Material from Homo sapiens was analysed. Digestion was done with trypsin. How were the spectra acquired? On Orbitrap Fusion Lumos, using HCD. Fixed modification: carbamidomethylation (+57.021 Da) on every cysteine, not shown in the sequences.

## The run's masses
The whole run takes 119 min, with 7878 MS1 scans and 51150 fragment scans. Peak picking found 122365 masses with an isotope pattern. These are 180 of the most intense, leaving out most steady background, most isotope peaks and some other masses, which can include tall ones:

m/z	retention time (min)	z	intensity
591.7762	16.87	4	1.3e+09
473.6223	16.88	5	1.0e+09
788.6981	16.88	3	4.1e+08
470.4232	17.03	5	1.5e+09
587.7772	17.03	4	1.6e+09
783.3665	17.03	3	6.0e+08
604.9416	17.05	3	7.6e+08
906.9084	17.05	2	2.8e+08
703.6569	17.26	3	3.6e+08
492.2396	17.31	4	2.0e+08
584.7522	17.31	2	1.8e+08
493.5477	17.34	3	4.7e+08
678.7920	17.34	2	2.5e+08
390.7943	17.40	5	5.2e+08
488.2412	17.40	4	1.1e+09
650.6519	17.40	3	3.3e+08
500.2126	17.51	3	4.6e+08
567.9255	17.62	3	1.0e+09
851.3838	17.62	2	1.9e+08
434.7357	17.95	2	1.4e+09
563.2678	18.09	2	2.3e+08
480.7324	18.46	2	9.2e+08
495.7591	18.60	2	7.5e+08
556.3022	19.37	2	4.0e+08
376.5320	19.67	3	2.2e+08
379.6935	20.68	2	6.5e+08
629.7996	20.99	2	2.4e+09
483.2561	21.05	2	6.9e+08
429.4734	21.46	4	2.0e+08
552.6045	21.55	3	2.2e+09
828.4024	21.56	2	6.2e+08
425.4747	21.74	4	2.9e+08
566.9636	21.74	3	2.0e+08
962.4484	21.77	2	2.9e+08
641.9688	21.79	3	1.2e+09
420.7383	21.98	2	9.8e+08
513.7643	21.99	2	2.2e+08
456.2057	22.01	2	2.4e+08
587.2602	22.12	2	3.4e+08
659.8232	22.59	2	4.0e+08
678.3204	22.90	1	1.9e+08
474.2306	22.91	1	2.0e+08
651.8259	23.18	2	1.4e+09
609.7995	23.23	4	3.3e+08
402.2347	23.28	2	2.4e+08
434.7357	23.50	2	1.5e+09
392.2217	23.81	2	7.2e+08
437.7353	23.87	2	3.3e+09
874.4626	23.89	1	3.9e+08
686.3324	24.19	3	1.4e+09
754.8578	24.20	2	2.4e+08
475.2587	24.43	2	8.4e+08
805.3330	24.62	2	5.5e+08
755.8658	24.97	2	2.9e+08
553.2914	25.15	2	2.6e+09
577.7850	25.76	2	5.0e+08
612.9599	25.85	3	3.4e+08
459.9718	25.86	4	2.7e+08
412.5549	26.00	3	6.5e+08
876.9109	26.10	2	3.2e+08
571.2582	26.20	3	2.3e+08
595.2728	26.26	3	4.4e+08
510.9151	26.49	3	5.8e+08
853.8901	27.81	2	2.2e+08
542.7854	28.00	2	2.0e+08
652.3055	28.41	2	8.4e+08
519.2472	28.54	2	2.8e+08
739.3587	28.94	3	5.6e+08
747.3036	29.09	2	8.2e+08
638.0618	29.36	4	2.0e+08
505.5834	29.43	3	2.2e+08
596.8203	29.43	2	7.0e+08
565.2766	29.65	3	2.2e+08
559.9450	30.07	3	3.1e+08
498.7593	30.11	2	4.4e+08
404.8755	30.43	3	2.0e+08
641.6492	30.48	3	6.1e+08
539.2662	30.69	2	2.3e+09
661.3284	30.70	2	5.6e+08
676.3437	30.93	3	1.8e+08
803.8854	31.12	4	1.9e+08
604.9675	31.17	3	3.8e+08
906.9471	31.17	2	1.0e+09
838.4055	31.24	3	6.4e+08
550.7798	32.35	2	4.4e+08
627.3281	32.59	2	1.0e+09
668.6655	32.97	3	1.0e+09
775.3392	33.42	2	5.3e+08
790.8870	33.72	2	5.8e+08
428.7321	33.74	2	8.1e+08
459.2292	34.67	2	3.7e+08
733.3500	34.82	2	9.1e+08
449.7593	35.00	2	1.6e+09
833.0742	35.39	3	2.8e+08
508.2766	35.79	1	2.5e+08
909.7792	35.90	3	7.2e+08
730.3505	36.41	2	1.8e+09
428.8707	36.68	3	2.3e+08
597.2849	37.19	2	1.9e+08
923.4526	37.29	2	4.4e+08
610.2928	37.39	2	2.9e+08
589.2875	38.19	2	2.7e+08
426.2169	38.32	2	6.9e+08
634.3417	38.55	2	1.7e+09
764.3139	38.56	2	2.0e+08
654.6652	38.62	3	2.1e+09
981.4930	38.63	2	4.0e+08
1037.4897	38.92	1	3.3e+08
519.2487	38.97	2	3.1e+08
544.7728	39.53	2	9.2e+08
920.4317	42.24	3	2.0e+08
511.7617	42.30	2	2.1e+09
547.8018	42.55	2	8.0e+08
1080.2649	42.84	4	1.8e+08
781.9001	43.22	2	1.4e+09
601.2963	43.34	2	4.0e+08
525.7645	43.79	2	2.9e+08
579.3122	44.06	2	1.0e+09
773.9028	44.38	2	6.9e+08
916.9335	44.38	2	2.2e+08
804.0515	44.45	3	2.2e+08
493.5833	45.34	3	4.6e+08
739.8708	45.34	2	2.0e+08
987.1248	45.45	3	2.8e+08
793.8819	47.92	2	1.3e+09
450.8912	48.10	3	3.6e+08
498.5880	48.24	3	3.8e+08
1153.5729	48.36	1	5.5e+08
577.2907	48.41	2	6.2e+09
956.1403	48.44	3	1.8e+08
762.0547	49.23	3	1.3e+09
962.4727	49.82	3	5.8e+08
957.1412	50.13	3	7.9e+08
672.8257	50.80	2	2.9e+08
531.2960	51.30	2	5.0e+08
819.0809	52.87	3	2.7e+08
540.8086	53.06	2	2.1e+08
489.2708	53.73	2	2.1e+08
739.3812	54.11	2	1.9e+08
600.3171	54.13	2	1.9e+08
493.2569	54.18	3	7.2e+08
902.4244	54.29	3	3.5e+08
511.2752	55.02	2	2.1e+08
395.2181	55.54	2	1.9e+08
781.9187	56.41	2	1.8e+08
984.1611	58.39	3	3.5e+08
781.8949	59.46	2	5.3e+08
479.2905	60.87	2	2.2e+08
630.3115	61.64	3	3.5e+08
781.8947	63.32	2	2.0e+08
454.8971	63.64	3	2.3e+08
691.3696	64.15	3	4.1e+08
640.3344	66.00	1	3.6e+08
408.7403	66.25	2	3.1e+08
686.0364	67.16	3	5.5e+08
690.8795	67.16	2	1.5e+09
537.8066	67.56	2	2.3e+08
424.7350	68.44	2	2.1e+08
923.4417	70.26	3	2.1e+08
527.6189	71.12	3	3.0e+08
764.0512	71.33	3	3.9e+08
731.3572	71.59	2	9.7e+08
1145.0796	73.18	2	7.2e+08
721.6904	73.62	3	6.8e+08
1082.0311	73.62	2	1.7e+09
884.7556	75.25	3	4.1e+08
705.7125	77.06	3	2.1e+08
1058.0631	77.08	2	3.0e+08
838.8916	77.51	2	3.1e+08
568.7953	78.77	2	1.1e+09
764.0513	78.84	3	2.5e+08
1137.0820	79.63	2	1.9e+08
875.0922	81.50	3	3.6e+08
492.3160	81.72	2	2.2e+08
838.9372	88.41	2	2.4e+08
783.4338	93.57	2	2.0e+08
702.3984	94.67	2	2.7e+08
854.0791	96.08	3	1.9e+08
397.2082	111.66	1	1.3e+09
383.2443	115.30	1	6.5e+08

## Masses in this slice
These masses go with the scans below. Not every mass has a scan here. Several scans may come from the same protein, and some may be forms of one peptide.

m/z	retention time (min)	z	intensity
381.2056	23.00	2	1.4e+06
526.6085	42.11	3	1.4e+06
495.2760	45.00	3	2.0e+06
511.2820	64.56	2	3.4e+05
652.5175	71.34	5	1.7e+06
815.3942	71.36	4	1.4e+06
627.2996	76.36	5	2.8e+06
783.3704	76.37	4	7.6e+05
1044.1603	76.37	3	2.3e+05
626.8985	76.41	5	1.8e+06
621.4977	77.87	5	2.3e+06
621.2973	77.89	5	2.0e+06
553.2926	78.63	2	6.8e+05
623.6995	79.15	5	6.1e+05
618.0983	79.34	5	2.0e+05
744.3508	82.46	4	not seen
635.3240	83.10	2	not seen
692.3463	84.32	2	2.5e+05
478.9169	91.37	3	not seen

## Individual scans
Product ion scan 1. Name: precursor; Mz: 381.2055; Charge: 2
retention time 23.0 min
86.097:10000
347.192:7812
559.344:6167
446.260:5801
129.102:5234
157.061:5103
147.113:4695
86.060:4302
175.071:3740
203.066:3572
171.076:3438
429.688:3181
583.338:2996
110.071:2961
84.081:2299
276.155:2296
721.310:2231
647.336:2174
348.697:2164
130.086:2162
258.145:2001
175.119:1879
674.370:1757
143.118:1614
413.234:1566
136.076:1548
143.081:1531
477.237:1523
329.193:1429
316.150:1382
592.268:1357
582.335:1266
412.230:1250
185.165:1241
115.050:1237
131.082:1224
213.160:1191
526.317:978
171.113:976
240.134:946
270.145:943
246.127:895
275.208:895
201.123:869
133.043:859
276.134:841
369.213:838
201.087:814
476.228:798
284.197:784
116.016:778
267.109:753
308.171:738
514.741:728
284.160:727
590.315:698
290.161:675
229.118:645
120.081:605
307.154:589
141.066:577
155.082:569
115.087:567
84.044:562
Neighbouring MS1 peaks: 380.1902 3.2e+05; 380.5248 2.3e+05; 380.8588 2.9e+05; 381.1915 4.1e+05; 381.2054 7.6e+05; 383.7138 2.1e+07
Candidates:
  SDLVAEK 0.99
Assigned peaks: 147.113: y1 | 276.155: y2 | 347.192: y3 | 446.260: y4 | 559.344: y5 | 674.370: y6 | 203.066: b2 | 316.150: b3 | 129.102: y1-H2O | 130.086: y1-NH3 | 258.145: y2-H2O | 175.071: a2 | 143.118: int. VA-CO | 171.113: int. VA | 185.165: int. LV-CO | 201.087: int. AE | 201.123: int. DL-CO | 213.160: int. LV | 229.118: int. DL | 284.197: int. LVA | 84.044: imm. E-H2O | 84.081: imm. K-NH3 | 86.097: imm. L/I

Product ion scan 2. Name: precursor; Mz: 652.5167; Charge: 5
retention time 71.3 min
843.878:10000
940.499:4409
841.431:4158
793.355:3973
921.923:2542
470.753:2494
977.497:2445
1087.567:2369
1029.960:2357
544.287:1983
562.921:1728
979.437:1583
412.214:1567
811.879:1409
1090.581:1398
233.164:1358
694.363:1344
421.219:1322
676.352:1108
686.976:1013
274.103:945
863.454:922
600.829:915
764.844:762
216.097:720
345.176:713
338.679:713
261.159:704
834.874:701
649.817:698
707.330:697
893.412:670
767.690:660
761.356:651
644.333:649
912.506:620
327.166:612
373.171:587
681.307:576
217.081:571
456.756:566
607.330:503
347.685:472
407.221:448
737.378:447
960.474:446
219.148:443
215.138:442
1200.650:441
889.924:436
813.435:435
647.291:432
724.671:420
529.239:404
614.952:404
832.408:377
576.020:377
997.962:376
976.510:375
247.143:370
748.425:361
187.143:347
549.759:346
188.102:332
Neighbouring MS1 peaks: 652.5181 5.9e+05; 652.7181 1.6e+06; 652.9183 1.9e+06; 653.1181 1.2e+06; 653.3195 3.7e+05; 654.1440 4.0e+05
Candidates:
  RHAELSFVFLTDGVTGN[Deamidated]DSLHESAHSM[Oxidation]RK 0.90
Assigned peaks: 832.408: y7 | 549.759: y9++ | 649.817: y11++ | 707.330: y12++ | 764.844: y13++ | 793.355: y14++ | 529.239: y14+++ | 843.878: y15++ | 562.921: y15+++ | 893.412: y16++ | 921.923: y17++ | 614.952: y17+++ | 979.437: y18++ | 1029.960: y19++ | 686.976: y19+++ | 724.671: y20+++ | 607.330: b5 | 694.363: b6 | 347.685: b6++ | 841.431: b7 | 421.219: b7++ | 940.499: b8 | 470.753: b8++ | 1087.567: b9 | 544.287: b9++ | 1200.650: b10 | 600.829: b10++ | 737.378: b13++ | 761.356: y14-CH4SO++ | 811.879: y15-CH4SO++ | 834.874: y15-H2O++ | 889.924: y17-CH4SO++ | 997.962: y19-CH4SO++ | 676.352: b6-H2O | 338.679: b6-H2O++ | 412.214: b7-H2O++ | 813.435: a7 | 912.506: a8 | 187.143: int. LT-CO | 215.138: int. LT | 217.081: int. TD | 219.148: int. FV-CO | 233.164: int. FL-CO | 247.143: int. FV | 261.159: int. FL | 274.103: int. TDG | 373.171: int. TDGV

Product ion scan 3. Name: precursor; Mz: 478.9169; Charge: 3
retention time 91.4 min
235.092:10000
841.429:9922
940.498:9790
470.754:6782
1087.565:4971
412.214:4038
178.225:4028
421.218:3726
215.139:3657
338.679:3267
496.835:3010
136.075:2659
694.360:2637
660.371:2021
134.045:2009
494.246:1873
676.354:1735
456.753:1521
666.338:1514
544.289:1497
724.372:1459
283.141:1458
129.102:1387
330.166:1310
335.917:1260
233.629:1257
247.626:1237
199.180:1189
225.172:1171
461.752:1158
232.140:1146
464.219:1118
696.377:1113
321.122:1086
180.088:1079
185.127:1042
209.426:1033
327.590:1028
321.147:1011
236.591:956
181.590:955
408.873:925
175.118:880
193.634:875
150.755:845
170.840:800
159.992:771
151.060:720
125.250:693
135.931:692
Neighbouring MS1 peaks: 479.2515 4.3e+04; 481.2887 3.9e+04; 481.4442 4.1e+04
Relative to scan 2, the neutral mass is about 1823.82 Da lighter. Recurring here: that scan's b6, b7, b7++, b8, b8++, b9 and b9++.
Candidates:
  RHAELSFVFLTD 0.99
Assigned peaks: 134.045: y1 | 235.092: y2 | 494.246: b4 | 247.626: b4++ | 694.360: b6 | 841.429: b7 | 421.218: b7++ | 940.498: b8 | 470.754: b8++ | 1087.565: b9 | 544.289: b9++ | 330.166: y3-H2O | 676.354: b6-H2O | 338.679: b6-H2O++ | 412.214: b7-H2O++ | 461.752: b8-H2O++ | 215.139: int. LT

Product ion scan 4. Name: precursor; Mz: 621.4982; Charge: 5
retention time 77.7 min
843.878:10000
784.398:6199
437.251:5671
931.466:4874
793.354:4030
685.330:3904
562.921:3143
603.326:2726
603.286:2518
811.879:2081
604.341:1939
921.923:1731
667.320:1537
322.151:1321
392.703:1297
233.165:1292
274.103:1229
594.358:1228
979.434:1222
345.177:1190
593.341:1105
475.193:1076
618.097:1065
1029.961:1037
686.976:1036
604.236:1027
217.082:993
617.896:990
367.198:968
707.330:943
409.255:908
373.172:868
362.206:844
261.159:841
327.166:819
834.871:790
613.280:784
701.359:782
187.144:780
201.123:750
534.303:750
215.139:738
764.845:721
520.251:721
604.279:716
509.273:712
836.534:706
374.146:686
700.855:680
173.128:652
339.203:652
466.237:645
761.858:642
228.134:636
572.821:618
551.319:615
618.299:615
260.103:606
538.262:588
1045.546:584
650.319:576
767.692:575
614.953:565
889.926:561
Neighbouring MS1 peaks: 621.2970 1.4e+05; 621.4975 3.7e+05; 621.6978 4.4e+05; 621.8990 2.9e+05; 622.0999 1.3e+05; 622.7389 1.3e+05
Candidates:
  HAELSFVFLTDGVTGN[Deamidated]DSLHESAHSM[Oxidation]RK with an M+1 precursor 0.80
Assigned peaks: 707.330: y12++ | 764.845: y13++ | 793.354: y14++ | 843.878: y15++ | 562.921: y15+++ | 921.923: y17++ | 614.953: y17+++ | 979.434: y18++ | 1029.961: y19++ | 686.976: y19+++ | 538.262: b5 | 685.330: b6 | 784.398: b7 | 392.703: b7++ | 931.466: b8 | 466.237: b8++ | 811.879: y15-CH4SO++ | 834.871: y15-H2O++ | 889.926: y17-CH4SO++ | 520.251: b5-H2O | 667.320: b6-H2O | 650.319: b12-H2O++ | 617.896: prec-NH3^5 | 173.128: int. LS-CO | 187.144: int. LT-CO | 201.123: int. LS | 215.139: int. LT | 217.082: int. TD | 233.165: int. FL-CO | 261.159: int. FL | 274.103: int. TDG | 362.206: int. FLT | 373.172: int. TDGV | 618.097: prec-NH3^5 iso1 | 618.299: prec-NH3^5 iso2

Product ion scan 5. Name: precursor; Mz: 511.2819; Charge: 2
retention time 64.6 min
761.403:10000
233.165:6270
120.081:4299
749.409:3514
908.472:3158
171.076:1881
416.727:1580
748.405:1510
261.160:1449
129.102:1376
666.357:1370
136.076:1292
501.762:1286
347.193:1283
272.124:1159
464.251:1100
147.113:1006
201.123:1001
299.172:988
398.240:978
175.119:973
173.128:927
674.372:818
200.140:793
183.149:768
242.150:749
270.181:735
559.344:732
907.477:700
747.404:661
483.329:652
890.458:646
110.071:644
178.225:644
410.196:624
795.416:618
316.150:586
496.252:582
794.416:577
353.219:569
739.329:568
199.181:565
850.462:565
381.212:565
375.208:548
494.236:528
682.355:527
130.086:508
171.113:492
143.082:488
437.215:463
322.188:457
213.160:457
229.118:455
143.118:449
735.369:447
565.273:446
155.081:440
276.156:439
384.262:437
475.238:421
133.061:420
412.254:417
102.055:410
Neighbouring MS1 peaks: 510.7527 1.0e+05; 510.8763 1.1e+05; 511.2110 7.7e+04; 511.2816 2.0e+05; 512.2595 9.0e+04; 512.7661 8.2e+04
Against scan 1, the neutral mass is about 260.15 Da heavier. The peaks in common include that scan's y1, y2, y3, y5 and y6.
Candidates:
  LFSDLVAEK 0.99
Assigned peaks: 147.113: y1 | 276.156: y2 | 347.193: y3 | 559.344: y5 | 674.372: y6 | 761.403: y7 | 908.472: y8 | 261.160: b2 | 129.102: y1-H2O | 130.086: y1-NH3 | 890.458: y8-H2O | 233.165: a2 | 143.118: int. VA-CO | 171.113: int. VA | 201.123: int. DL-CO | 213.160: int. LV | 229.118: int. DL | 316.150: int. SDL | 102.055: imm. E | 120.081: imm. F

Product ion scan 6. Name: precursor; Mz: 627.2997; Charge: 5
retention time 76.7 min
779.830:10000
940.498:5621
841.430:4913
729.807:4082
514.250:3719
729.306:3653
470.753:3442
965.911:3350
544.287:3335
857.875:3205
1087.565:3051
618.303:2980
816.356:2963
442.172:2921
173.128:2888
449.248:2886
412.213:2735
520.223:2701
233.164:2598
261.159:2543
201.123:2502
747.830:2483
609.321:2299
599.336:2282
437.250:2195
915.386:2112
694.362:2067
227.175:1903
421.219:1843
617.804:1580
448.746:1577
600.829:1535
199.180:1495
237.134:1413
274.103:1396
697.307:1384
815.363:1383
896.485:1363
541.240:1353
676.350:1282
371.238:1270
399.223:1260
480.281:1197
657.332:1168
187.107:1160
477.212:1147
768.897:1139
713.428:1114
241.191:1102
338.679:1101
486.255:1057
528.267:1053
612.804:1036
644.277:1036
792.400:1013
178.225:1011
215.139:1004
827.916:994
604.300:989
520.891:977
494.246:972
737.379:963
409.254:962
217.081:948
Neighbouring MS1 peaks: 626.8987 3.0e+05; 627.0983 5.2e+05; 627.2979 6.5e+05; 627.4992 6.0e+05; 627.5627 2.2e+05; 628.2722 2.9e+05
Candidates:
  RHAELSFVFLTDGVTGN[Deamidated]DSLHESAHSM[Oxidation]R with an M+2 precursor 0.65
Assigned peaks: 729.306: y13++ | 779.830: y14++ | 520.223: y14+++ | 857.875: y16++ | 915.386: y17++ | 965.911: y18++ | 644.277: y18+++ | 494.246: b4 | 694.362: b6 | 841.430: b7 | 421.219: b7++ | 940.498: b8 | 470.753: b8++ | 1087.565: b9 | 544.287: b9++ | 600.829: b10++ | 737.379: b13++ | 697.307: y13-CH4SO++ | 747.830: y14-CH4SO++ | 676.350: b6-H2O | 338.679: b6-H2O++ | 412.213: b7-H2O++ | 173.128: int. LS-CO | 201.123: int. LS | 215.139: int. LT | 217.081: int. TD | 233.164: int. FL-CO | 261.159: int. FL | 274.103: int. TDG | 729.807: y13++ iso1

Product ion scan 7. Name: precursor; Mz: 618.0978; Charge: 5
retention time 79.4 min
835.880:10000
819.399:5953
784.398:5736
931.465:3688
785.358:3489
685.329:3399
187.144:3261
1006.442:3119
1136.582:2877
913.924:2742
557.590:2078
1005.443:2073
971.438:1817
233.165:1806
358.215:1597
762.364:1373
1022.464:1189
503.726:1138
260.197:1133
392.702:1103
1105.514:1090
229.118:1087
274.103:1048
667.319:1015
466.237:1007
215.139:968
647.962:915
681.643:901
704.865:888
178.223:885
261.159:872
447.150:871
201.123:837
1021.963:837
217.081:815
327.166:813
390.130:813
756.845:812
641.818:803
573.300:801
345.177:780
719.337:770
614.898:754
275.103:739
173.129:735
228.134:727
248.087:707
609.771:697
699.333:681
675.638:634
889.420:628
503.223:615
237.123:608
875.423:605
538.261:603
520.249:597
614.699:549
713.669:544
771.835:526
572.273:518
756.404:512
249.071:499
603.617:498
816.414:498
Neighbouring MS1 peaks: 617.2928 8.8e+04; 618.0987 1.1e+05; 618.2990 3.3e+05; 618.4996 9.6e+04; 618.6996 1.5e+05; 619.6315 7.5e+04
Candidates:
  HAELSFVFLTDGVTGN[Deamidated]DSLHESAHSMRK 0.90
Assigned peaks: 816.414: y7 | 641.818: y11++ | 699.333: y12++ | 756.845: y13++ | 785.358: y14++ | 835.880: y15++ | 557.590: y15+++ | 913.924: y17++ | 971.438: y18++ | 647.962: y18+++ | 1021.963: y19++ | 681.643: y19+++ | 719.337: y20+++ | 538.261: b5 | 685.329: b6 | 784.398: b7 | 392.702: b7++ | 931.465: b8 | 466.237: b8++ | 573.300: b10++ | 520.249: b5-H2O | 667.319: b6-H2O | 756.404: a7 | 173.129: int. LS-CO | 187.144: int. LT-CO | 201.123: int. LS | 215.139: int. LT | 217.081: int. TD | 233.165: int. FL-CO | 261.159: int. FL | 274.103: int. TDG | 1022.464: y19++ iso1

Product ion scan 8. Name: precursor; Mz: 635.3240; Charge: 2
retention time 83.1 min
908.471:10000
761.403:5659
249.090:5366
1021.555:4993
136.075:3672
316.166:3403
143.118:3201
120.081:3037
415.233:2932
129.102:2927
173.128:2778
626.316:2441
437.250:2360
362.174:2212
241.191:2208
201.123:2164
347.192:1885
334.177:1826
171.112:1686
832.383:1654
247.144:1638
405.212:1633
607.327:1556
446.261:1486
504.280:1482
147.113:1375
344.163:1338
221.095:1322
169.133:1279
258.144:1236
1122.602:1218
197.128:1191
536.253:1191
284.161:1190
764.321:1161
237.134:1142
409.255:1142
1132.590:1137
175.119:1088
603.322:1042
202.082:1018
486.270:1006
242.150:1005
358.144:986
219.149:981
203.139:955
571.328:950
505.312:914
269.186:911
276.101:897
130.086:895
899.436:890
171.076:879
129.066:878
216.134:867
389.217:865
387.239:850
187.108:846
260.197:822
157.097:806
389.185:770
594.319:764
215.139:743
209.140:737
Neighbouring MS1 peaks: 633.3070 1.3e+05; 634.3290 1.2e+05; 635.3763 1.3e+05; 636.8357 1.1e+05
Relative to scan 5, the neutral mass is about 248.08 Da heavier. The peaks in common include that scan's y1, y3, y7 and y8.
Candidates:
  M[Oxidation]TLFSDLVAEK 0.99
Assigned peaks: 147.113: y1 | 347.192: y3 | 446.261: y4 | 761.403: y7 | 908.471: y8 | 1021.555: y9 | 1122.602: y10 | 249.090: b2 | 362.174: b3 | 129.102: y1-H2O | 130.086: y1-NH3 | 258.144: y2-H2O | 344.163: b3-H2O | 221.095: a2 | 334.177: a3 | 603.322: prec-CH4SO++ | 626.316: prec-H2O++ | 143.118: int. VA-CO | 171.112: int. VA | 197.128: int. TL-H2O | 215.139: int. TL | 120.081: imm. F

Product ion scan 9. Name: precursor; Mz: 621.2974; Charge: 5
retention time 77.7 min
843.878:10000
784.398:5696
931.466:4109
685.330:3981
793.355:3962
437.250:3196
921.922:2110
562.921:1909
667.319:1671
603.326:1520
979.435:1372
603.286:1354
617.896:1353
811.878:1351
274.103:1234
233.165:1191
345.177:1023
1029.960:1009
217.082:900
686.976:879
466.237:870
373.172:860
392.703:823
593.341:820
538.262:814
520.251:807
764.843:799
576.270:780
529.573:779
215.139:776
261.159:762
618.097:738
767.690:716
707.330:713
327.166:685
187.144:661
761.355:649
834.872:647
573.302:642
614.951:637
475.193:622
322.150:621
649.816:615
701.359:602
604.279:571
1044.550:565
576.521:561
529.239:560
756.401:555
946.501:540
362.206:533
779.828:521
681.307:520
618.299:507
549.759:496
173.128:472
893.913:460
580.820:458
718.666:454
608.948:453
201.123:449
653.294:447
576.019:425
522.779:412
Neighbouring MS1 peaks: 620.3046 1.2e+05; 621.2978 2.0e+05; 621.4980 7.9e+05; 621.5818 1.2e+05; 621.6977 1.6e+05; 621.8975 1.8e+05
Relative to scan 7, this peptide measures about 16.00 Da heavier. Shared peaks include that scan's b5, b6, b7, b7++, b8, b8++ and b10++. Shifted by that mass, divided by the ion's charge: that scan's y11++ to 649.816, y12++ to 707.330, y13++ to 764.843, y14++ to 793.355, y15++ to 843.878.
Candidates:
  HAELSFVFLTDGVTGN[Deamidated]DSLHESAHSM[Oxidation]RK 0.80
Assigned peaks: 549.759: y9++ | 649.816: y11++ | 707.330: y12++ | 764.843: y13++ | 793.355: y14++ | 529.239: y14+++ | 843.878: y15++ | 562.921: y15+++ | 921.922: y17++ | 614.951: y17+++ | 979.435: y18++ | 653.294: y18+++ | 1029.960: y19++ | 686.976: y19+++ | 538.262: b5 | 685.330: b6 | 784.398: b7 | 392.703: b7++ | 931.466: b8 | 466.237: b8++ | 1044.550: b9 | 522.779: b9++ | 573.302: b10++ | 761.355: y14-CH4SO++ | 811.878: y15-CH4SO++ | 834.872: y15-H2O++ | 520.251: b5-H2O | 667.319: b6-H2O | 893.913: b17-H2O++ | 756.401: a7 | 617.896: prec-NH3^5 | 173.128: int. LS-CO | 187.144: int. LT-CO | 201.123: int. LS | 215.139: int. LT | 217.082: int. TD | 233.165: int. FL-CO | 261.159: int. FL | 274.103: int. TDG | 362.206: int. FLT | 373.172: int. TDGV | 529.573: y14+++ iso1 | 618.097: prec-NH3^5 iso1 | 618.299: prec-NH3^5 iso2

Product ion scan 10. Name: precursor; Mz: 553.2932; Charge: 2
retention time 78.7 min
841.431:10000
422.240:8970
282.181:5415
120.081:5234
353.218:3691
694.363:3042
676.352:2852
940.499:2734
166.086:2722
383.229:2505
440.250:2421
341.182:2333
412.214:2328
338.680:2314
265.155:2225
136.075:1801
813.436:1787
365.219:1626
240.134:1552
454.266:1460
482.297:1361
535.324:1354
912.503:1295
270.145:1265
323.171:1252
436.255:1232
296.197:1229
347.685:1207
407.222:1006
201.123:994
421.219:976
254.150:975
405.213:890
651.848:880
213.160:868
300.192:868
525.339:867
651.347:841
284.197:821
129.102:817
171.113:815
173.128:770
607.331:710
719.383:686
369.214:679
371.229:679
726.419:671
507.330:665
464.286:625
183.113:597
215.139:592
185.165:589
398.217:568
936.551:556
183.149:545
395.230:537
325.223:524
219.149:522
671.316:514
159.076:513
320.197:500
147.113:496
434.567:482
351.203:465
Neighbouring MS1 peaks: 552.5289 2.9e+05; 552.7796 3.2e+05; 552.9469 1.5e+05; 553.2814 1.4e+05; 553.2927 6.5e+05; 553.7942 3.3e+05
Against scan 3, the neutral mass is about 329.16 Da lighter. Recurring here: that scan's b6, b7, b7++ and b8.
Candidates:
  RHAELSFVF 0.95
Assigned peaks: 166.086: y1 | 265.155: y2 | 607.331: b5 | 694.363: b6 | 347.685: b6++ | 841.431: b7 | 421.219: b7++ | 940.499: b8 | 676.352: b6-H2O | 338.680: b6-H2O++ | 412.214: b7-H2O++ | 813.436: a7 | 912.503: a8 | 120.081: imm. F

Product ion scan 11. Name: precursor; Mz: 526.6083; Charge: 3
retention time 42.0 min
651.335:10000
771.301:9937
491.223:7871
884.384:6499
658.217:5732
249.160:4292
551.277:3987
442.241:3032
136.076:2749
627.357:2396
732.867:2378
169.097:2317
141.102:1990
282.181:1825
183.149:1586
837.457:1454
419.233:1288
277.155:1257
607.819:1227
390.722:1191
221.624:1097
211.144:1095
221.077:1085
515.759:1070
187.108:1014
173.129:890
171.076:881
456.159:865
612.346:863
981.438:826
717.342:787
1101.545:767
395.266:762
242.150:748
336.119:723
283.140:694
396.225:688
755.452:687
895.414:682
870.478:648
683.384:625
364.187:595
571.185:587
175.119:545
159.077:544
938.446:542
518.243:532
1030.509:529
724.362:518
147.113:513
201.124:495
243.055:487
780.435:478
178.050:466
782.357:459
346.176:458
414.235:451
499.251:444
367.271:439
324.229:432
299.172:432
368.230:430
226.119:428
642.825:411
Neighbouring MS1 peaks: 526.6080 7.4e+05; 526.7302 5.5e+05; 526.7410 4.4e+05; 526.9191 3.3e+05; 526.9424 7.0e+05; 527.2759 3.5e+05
Candidates:
  LYSIACDKPQQVR 0.99
Assigned peaks: 175.119: y1 | 627.357: y5 | 755.452: y6 | 870.478: y7 | 1030.509: y8 | 515.759: y8++ | 1101.545: y9 | 551.277: y9++ | 607.819: y10++ | 651.335: y11++ | 732.867: y12++ | 277.155: b2 | 364.187: b3 | 642.825: y11-NH3++ | 346.176: b3-H2O | 249.160: a2 | 136.076: imm. Y

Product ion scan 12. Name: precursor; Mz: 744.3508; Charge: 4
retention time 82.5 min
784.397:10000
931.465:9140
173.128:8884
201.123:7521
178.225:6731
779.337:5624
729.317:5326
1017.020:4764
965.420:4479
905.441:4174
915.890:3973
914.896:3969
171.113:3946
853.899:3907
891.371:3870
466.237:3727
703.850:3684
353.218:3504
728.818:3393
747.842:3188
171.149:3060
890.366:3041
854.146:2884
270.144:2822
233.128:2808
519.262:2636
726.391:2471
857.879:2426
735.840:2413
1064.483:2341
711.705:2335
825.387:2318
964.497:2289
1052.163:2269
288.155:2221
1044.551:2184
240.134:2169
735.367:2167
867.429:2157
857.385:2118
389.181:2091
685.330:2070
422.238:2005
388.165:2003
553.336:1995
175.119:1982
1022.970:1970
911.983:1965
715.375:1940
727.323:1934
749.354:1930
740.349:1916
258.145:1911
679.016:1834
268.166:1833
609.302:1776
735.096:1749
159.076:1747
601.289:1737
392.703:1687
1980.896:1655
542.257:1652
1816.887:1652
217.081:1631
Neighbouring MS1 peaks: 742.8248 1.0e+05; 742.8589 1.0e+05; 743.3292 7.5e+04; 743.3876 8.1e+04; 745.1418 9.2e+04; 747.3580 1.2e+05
Candidates:
  HAELSFVFLTDGVTGNDSLHESAHSM[Oxidation]R with an M+1 precursor 0.50
  HAELSFVFLTDGVTGNDSLH[Oxidation]ESAHSMR with an M+1 precursor 0.35
The peaks do not settle the modification site.
Assigned peaks (best match): 175.119: y1 | 542.257: y9++ | 728.818: y13++ | 779.337: y14++ | 857.385: y16++ | 914.896: y17++ | 965.420: y18++ | 685.330: b6 | 784.397: b7 | 392.703: b7++ | 931.465: b8 | 466.237: b8++ | 1044.551: b9 | 825.387: y16-CH4SO++ | 240.134: int. GVT-H2O | 258.145: int. GVT | 729.317: y13++ iso1 | 857.879: y16++ iso1

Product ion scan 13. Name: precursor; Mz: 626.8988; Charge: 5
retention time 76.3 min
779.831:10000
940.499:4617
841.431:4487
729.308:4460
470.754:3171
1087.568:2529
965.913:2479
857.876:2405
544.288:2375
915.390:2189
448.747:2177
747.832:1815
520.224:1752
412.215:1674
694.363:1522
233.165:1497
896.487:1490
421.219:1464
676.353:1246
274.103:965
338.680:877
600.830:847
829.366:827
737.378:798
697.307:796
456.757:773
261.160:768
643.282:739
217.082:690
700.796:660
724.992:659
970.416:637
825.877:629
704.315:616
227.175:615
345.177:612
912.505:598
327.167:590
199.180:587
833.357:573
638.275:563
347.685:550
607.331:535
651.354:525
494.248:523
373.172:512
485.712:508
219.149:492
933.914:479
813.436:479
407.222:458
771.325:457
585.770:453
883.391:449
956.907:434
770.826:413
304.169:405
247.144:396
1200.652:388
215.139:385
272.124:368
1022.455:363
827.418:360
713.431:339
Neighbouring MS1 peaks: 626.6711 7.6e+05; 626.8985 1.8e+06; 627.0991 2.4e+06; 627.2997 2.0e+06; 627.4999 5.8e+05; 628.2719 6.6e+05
Relative to scan 2, this peptide measures about 128.09 Da lighter. The peaks in common include scan 2's b7++, b8, b8++, b9, b9++, b10, b10++ and b13++. Moved by the same mass, divided by the ion's charge: scan 2's y7 to 704.315 (y6 here), y9++ to 485.712 (y8++ here), y11++ to 585.770 (y10++ here), y12++ to 643.282 (y11++ here), y13++ to 700.796 (y12++ here).
Candidates:
  RHAELSFVFLTDGVTGN[Deamidated]DSLHESAHSM[Oxidation]R 0.95
Assigned peaks: 704.315: y6 | 833.357: y7 | 970.416: y8 | 485.712: y8++ | 585.770: y10++ | 643.282: y11++ | 700.796: y12++ | 729.308: y13++ | 779.831: y14++ | 520.224: y14+++ | 829.366: y15++ | 857.876: y16++ | 915.390: y17++ | 965.913: y18++ | 1022.455: y19++ | 494.248: b4 | 607.331: b5 | 304.169: b5++ | 694.363: b6 | 347.685: b6++ | 841.431: b7 | 421.219: b7++ | 940.499: b8 | 470.754: b8++ | 1087.568: b9 | 544.288: b9++ | 1200.652: b10 | 600.830: b10++ | 651.354: b11++ | 737.378: b13++ | 697.307: y13-CH4SO++ | 747.832: y14-CH4SO++ | 770.826: y14-H2O++ | 771.325: y14-NH3++ | 825.877: y16-CH4SO++ | 883.391: y17-CH4SO++ | 933.914: y18-CH4SO++ | 956.907: y18-H2O++ | 676.353: b6-H2O | 338.680: b6-H2O++ | 412.215: b7-H2O++ | 813.436: a7 | 912.505: a8 | 215.139: int. LT | 217.082: int. TD | 219.149: int. FV-CO | 233.165: int. FL-CO | 247.144: int. FV | 261.160: int. FL | 272.124: int. DGV | 274.103: int. TDG | 373.172: int. TDGV

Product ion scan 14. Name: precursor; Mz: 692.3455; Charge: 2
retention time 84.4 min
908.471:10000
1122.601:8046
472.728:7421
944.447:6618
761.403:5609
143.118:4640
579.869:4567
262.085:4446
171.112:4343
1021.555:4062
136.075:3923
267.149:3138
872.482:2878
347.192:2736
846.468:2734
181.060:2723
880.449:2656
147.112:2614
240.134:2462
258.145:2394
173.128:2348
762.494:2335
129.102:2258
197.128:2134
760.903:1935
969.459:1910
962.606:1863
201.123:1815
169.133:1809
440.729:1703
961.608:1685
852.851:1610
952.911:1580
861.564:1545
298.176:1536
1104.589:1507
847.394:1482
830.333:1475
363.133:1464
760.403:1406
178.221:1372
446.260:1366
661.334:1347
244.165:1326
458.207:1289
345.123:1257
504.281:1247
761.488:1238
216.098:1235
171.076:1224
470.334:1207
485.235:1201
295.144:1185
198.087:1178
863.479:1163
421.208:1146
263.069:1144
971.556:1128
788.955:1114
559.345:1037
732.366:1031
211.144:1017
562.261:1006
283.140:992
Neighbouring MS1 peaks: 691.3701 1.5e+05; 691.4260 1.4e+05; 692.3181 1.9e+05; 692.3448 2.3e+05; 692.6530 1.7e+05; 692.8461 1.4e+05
Relative to scan 8, this peptide measures about 114.04 Da heavier. Recurring here: that scan's y1, y3, y4, y7, y8, y9 and y10. Shifted by that mass: that scan's b2 to 363.133 (b3 here).
Candidates:
  NM[Oxidation]TLFSDLVAEK 0.99
Assigned peaks: 147.112: y1 | 347.192: y3 | 446.260: y4 | 559.345: y5 | 761.403: y7 | 908.471: y8 | 1021.555: y9 | 1122.601: y10 | 262.085: b2 | 363.133: b3 | 129.102: y1-H2O | 258.145: y2-H2O | 1104.589: y10-H2O | 198.087: b2-CH4SO | 345.123: b3-H2O | 458.207: b4-H2O

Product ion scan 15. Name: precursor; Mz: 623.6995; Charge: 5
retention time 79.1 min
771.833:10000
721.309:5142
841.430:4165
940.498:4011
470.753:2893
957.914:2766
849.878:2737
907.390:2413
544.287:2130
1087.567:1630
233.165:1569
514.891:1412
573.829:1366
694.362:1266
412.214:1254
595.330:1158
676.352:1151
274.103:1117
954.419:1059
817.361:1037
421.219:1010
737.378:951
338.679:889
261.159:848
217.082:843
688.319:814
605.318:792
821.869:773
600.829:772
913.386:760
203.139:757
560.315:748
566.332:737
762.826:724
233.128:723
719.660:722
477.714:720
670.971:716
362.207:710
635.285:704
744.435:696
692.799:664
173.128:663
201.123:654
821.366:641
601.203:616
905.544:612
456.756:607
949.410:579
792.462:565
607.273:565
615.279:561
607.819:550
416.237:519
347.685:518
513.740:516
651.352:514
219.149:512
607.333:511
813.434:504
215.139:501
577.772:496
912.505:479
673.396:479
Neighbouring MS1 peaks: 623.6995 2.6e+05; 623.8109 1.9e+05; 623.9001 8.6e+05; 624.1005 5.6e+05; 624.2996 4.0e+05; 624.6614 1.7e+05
Relative to scan 13, the neutral mass is about 16.00 Da lighter. The peaks in common include that scan's b7++, b8, b8++, b9, b9++, b10++, b11++ and b13++. Shifted by that mass, divided by the ion's charge: scan 13's y6 to 688.319, y7 to 817.361, y8 to 954.419, y8++ to 477.714, y10++ to 577.772.
Candidates:
  RHAELSFVFLTDGVTGN[Deamidated]DSLHESAHSMR 0.98
Assigned peaks: 688.319: y6 | 817.361: y7 | 954.419: y8 | 477.714: y8++ | 577.772: y10++ | 635.285: y11++ | 692.799: y12++ | 721.309: y13++ | 771.833: y14++ | 514.891: y14+++ | 821.366: y15++ | 849.878: y16++ | 907.390: y17++ | 957.914: y18++ | 607.333: b5 | 694.362: b6 | 347.685: b6++ | 841.430: b7 | 421.219: b7++ | 940.498: b8 | 470.753: b8++ | 1087.567: b9 | 544.287: b9++ | 600.829: b10++ | 651.352: b11++ | 737.378: b13++ | 762.826: y14-H2O++ | 949.410: y18-NH3++ | 676.352: b6-H2O | 338.679: b6-H2O++ | 412.214: b7-H2O++ | 813.434: a7 | 912.505: a8 | 173.128: int. LS-CO | 201.123: int. LS | 215.139: int. LT | 217.082: int. TD | 233.165: int. FL-CO | 261.159: int. FL | 274.103: int. TDG | 362.207: int. FLT | 821.869: y15++ iso1

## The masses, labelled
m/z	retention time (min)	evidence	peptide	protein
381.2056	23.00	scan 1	SDLVAEK	COL6A2
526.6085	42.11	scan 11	LYSIACDKPQQVR	COL6A2
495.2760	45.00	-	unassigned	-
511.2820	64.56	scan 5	LFSDLVAEK	COL6A2
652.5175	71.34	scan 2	RHAELSFVFLTDGVTGN[Deamidated]DSLHESAHSM[Oxidation]RK	COL6A2
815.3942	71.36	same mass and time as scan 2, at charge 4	RHAELSFVFLTDGVTGN[Deamidated]DSLHESAHSM[Oxidation]RK	COL6A2
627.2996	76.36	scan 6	RHAELSFVFLTDGVTGN[Deamidated]DSLHESAHSM[Oxidation]R with an M+2 precursor (uncertain)	COL6A2, if the peptide is right
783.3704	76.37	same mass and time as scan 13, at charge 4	RHAELSFVFLTDGVTGN[Deamidated]DSLHESAHSM[Oxidation]R	COL6A2
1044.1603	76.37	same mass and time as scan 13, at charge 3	RHAELSFVFLTDGVTGN[Deamidated]DSLHESAHSM[Oxidation]R	COL6A2
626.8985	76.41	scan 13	RHAELSFVFLTDGVTGN[Deamidated]DSLHESAHSM[Oxidation]R	COL6A2
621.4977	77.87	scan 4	HAELSFVFLTDGVTGN[Deamidated]DSLHESAHSM[Oxidation]RK with an M+1 precursor (uncertain)	COL6A2, if the peptide is right
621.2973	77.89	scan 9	HAELSFVFLTDGVTGN[Deamidated]DSLHESAHSM[Oxidation]RK (uncertain)	COL6A2, if the peptide is right
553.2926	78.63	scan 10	RHAELSFVF	COL6A2
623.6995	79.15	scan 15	RHAELSFVFLTDGVTGN[Deamidated]DSLHESAHSMR	COL6A2
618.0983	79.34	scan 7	HAELSFVFLTDGVTGN[Deamidated]DSLHESAHSMRK	COL6A2
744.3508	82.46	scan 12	HAELSFVFLTDGVTGNDSLHESAHSM[Oxidation]R with an M+1 precursor (site uncertain)	COL6A2
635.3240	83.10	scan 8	M[Oxidation]TLFSDLVAEK	COL6A2
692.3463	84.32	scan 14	NM[Oxidation]TLFSDLVAEK	COL6A2
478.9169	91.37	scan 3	RHAELSFVFLTD	COL6A2

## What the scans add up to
- Scans 1, 2, 3, 5, 7, 8, 10, 11, 12, 13, 14 and 15: 11 peptides of Collagen alpha-2(VI) chain (COL6A2, P12110). These scans cover residues 772-796 and 938-966 of its 1019 residues. Scans 4, 6 and 9 may belong here too.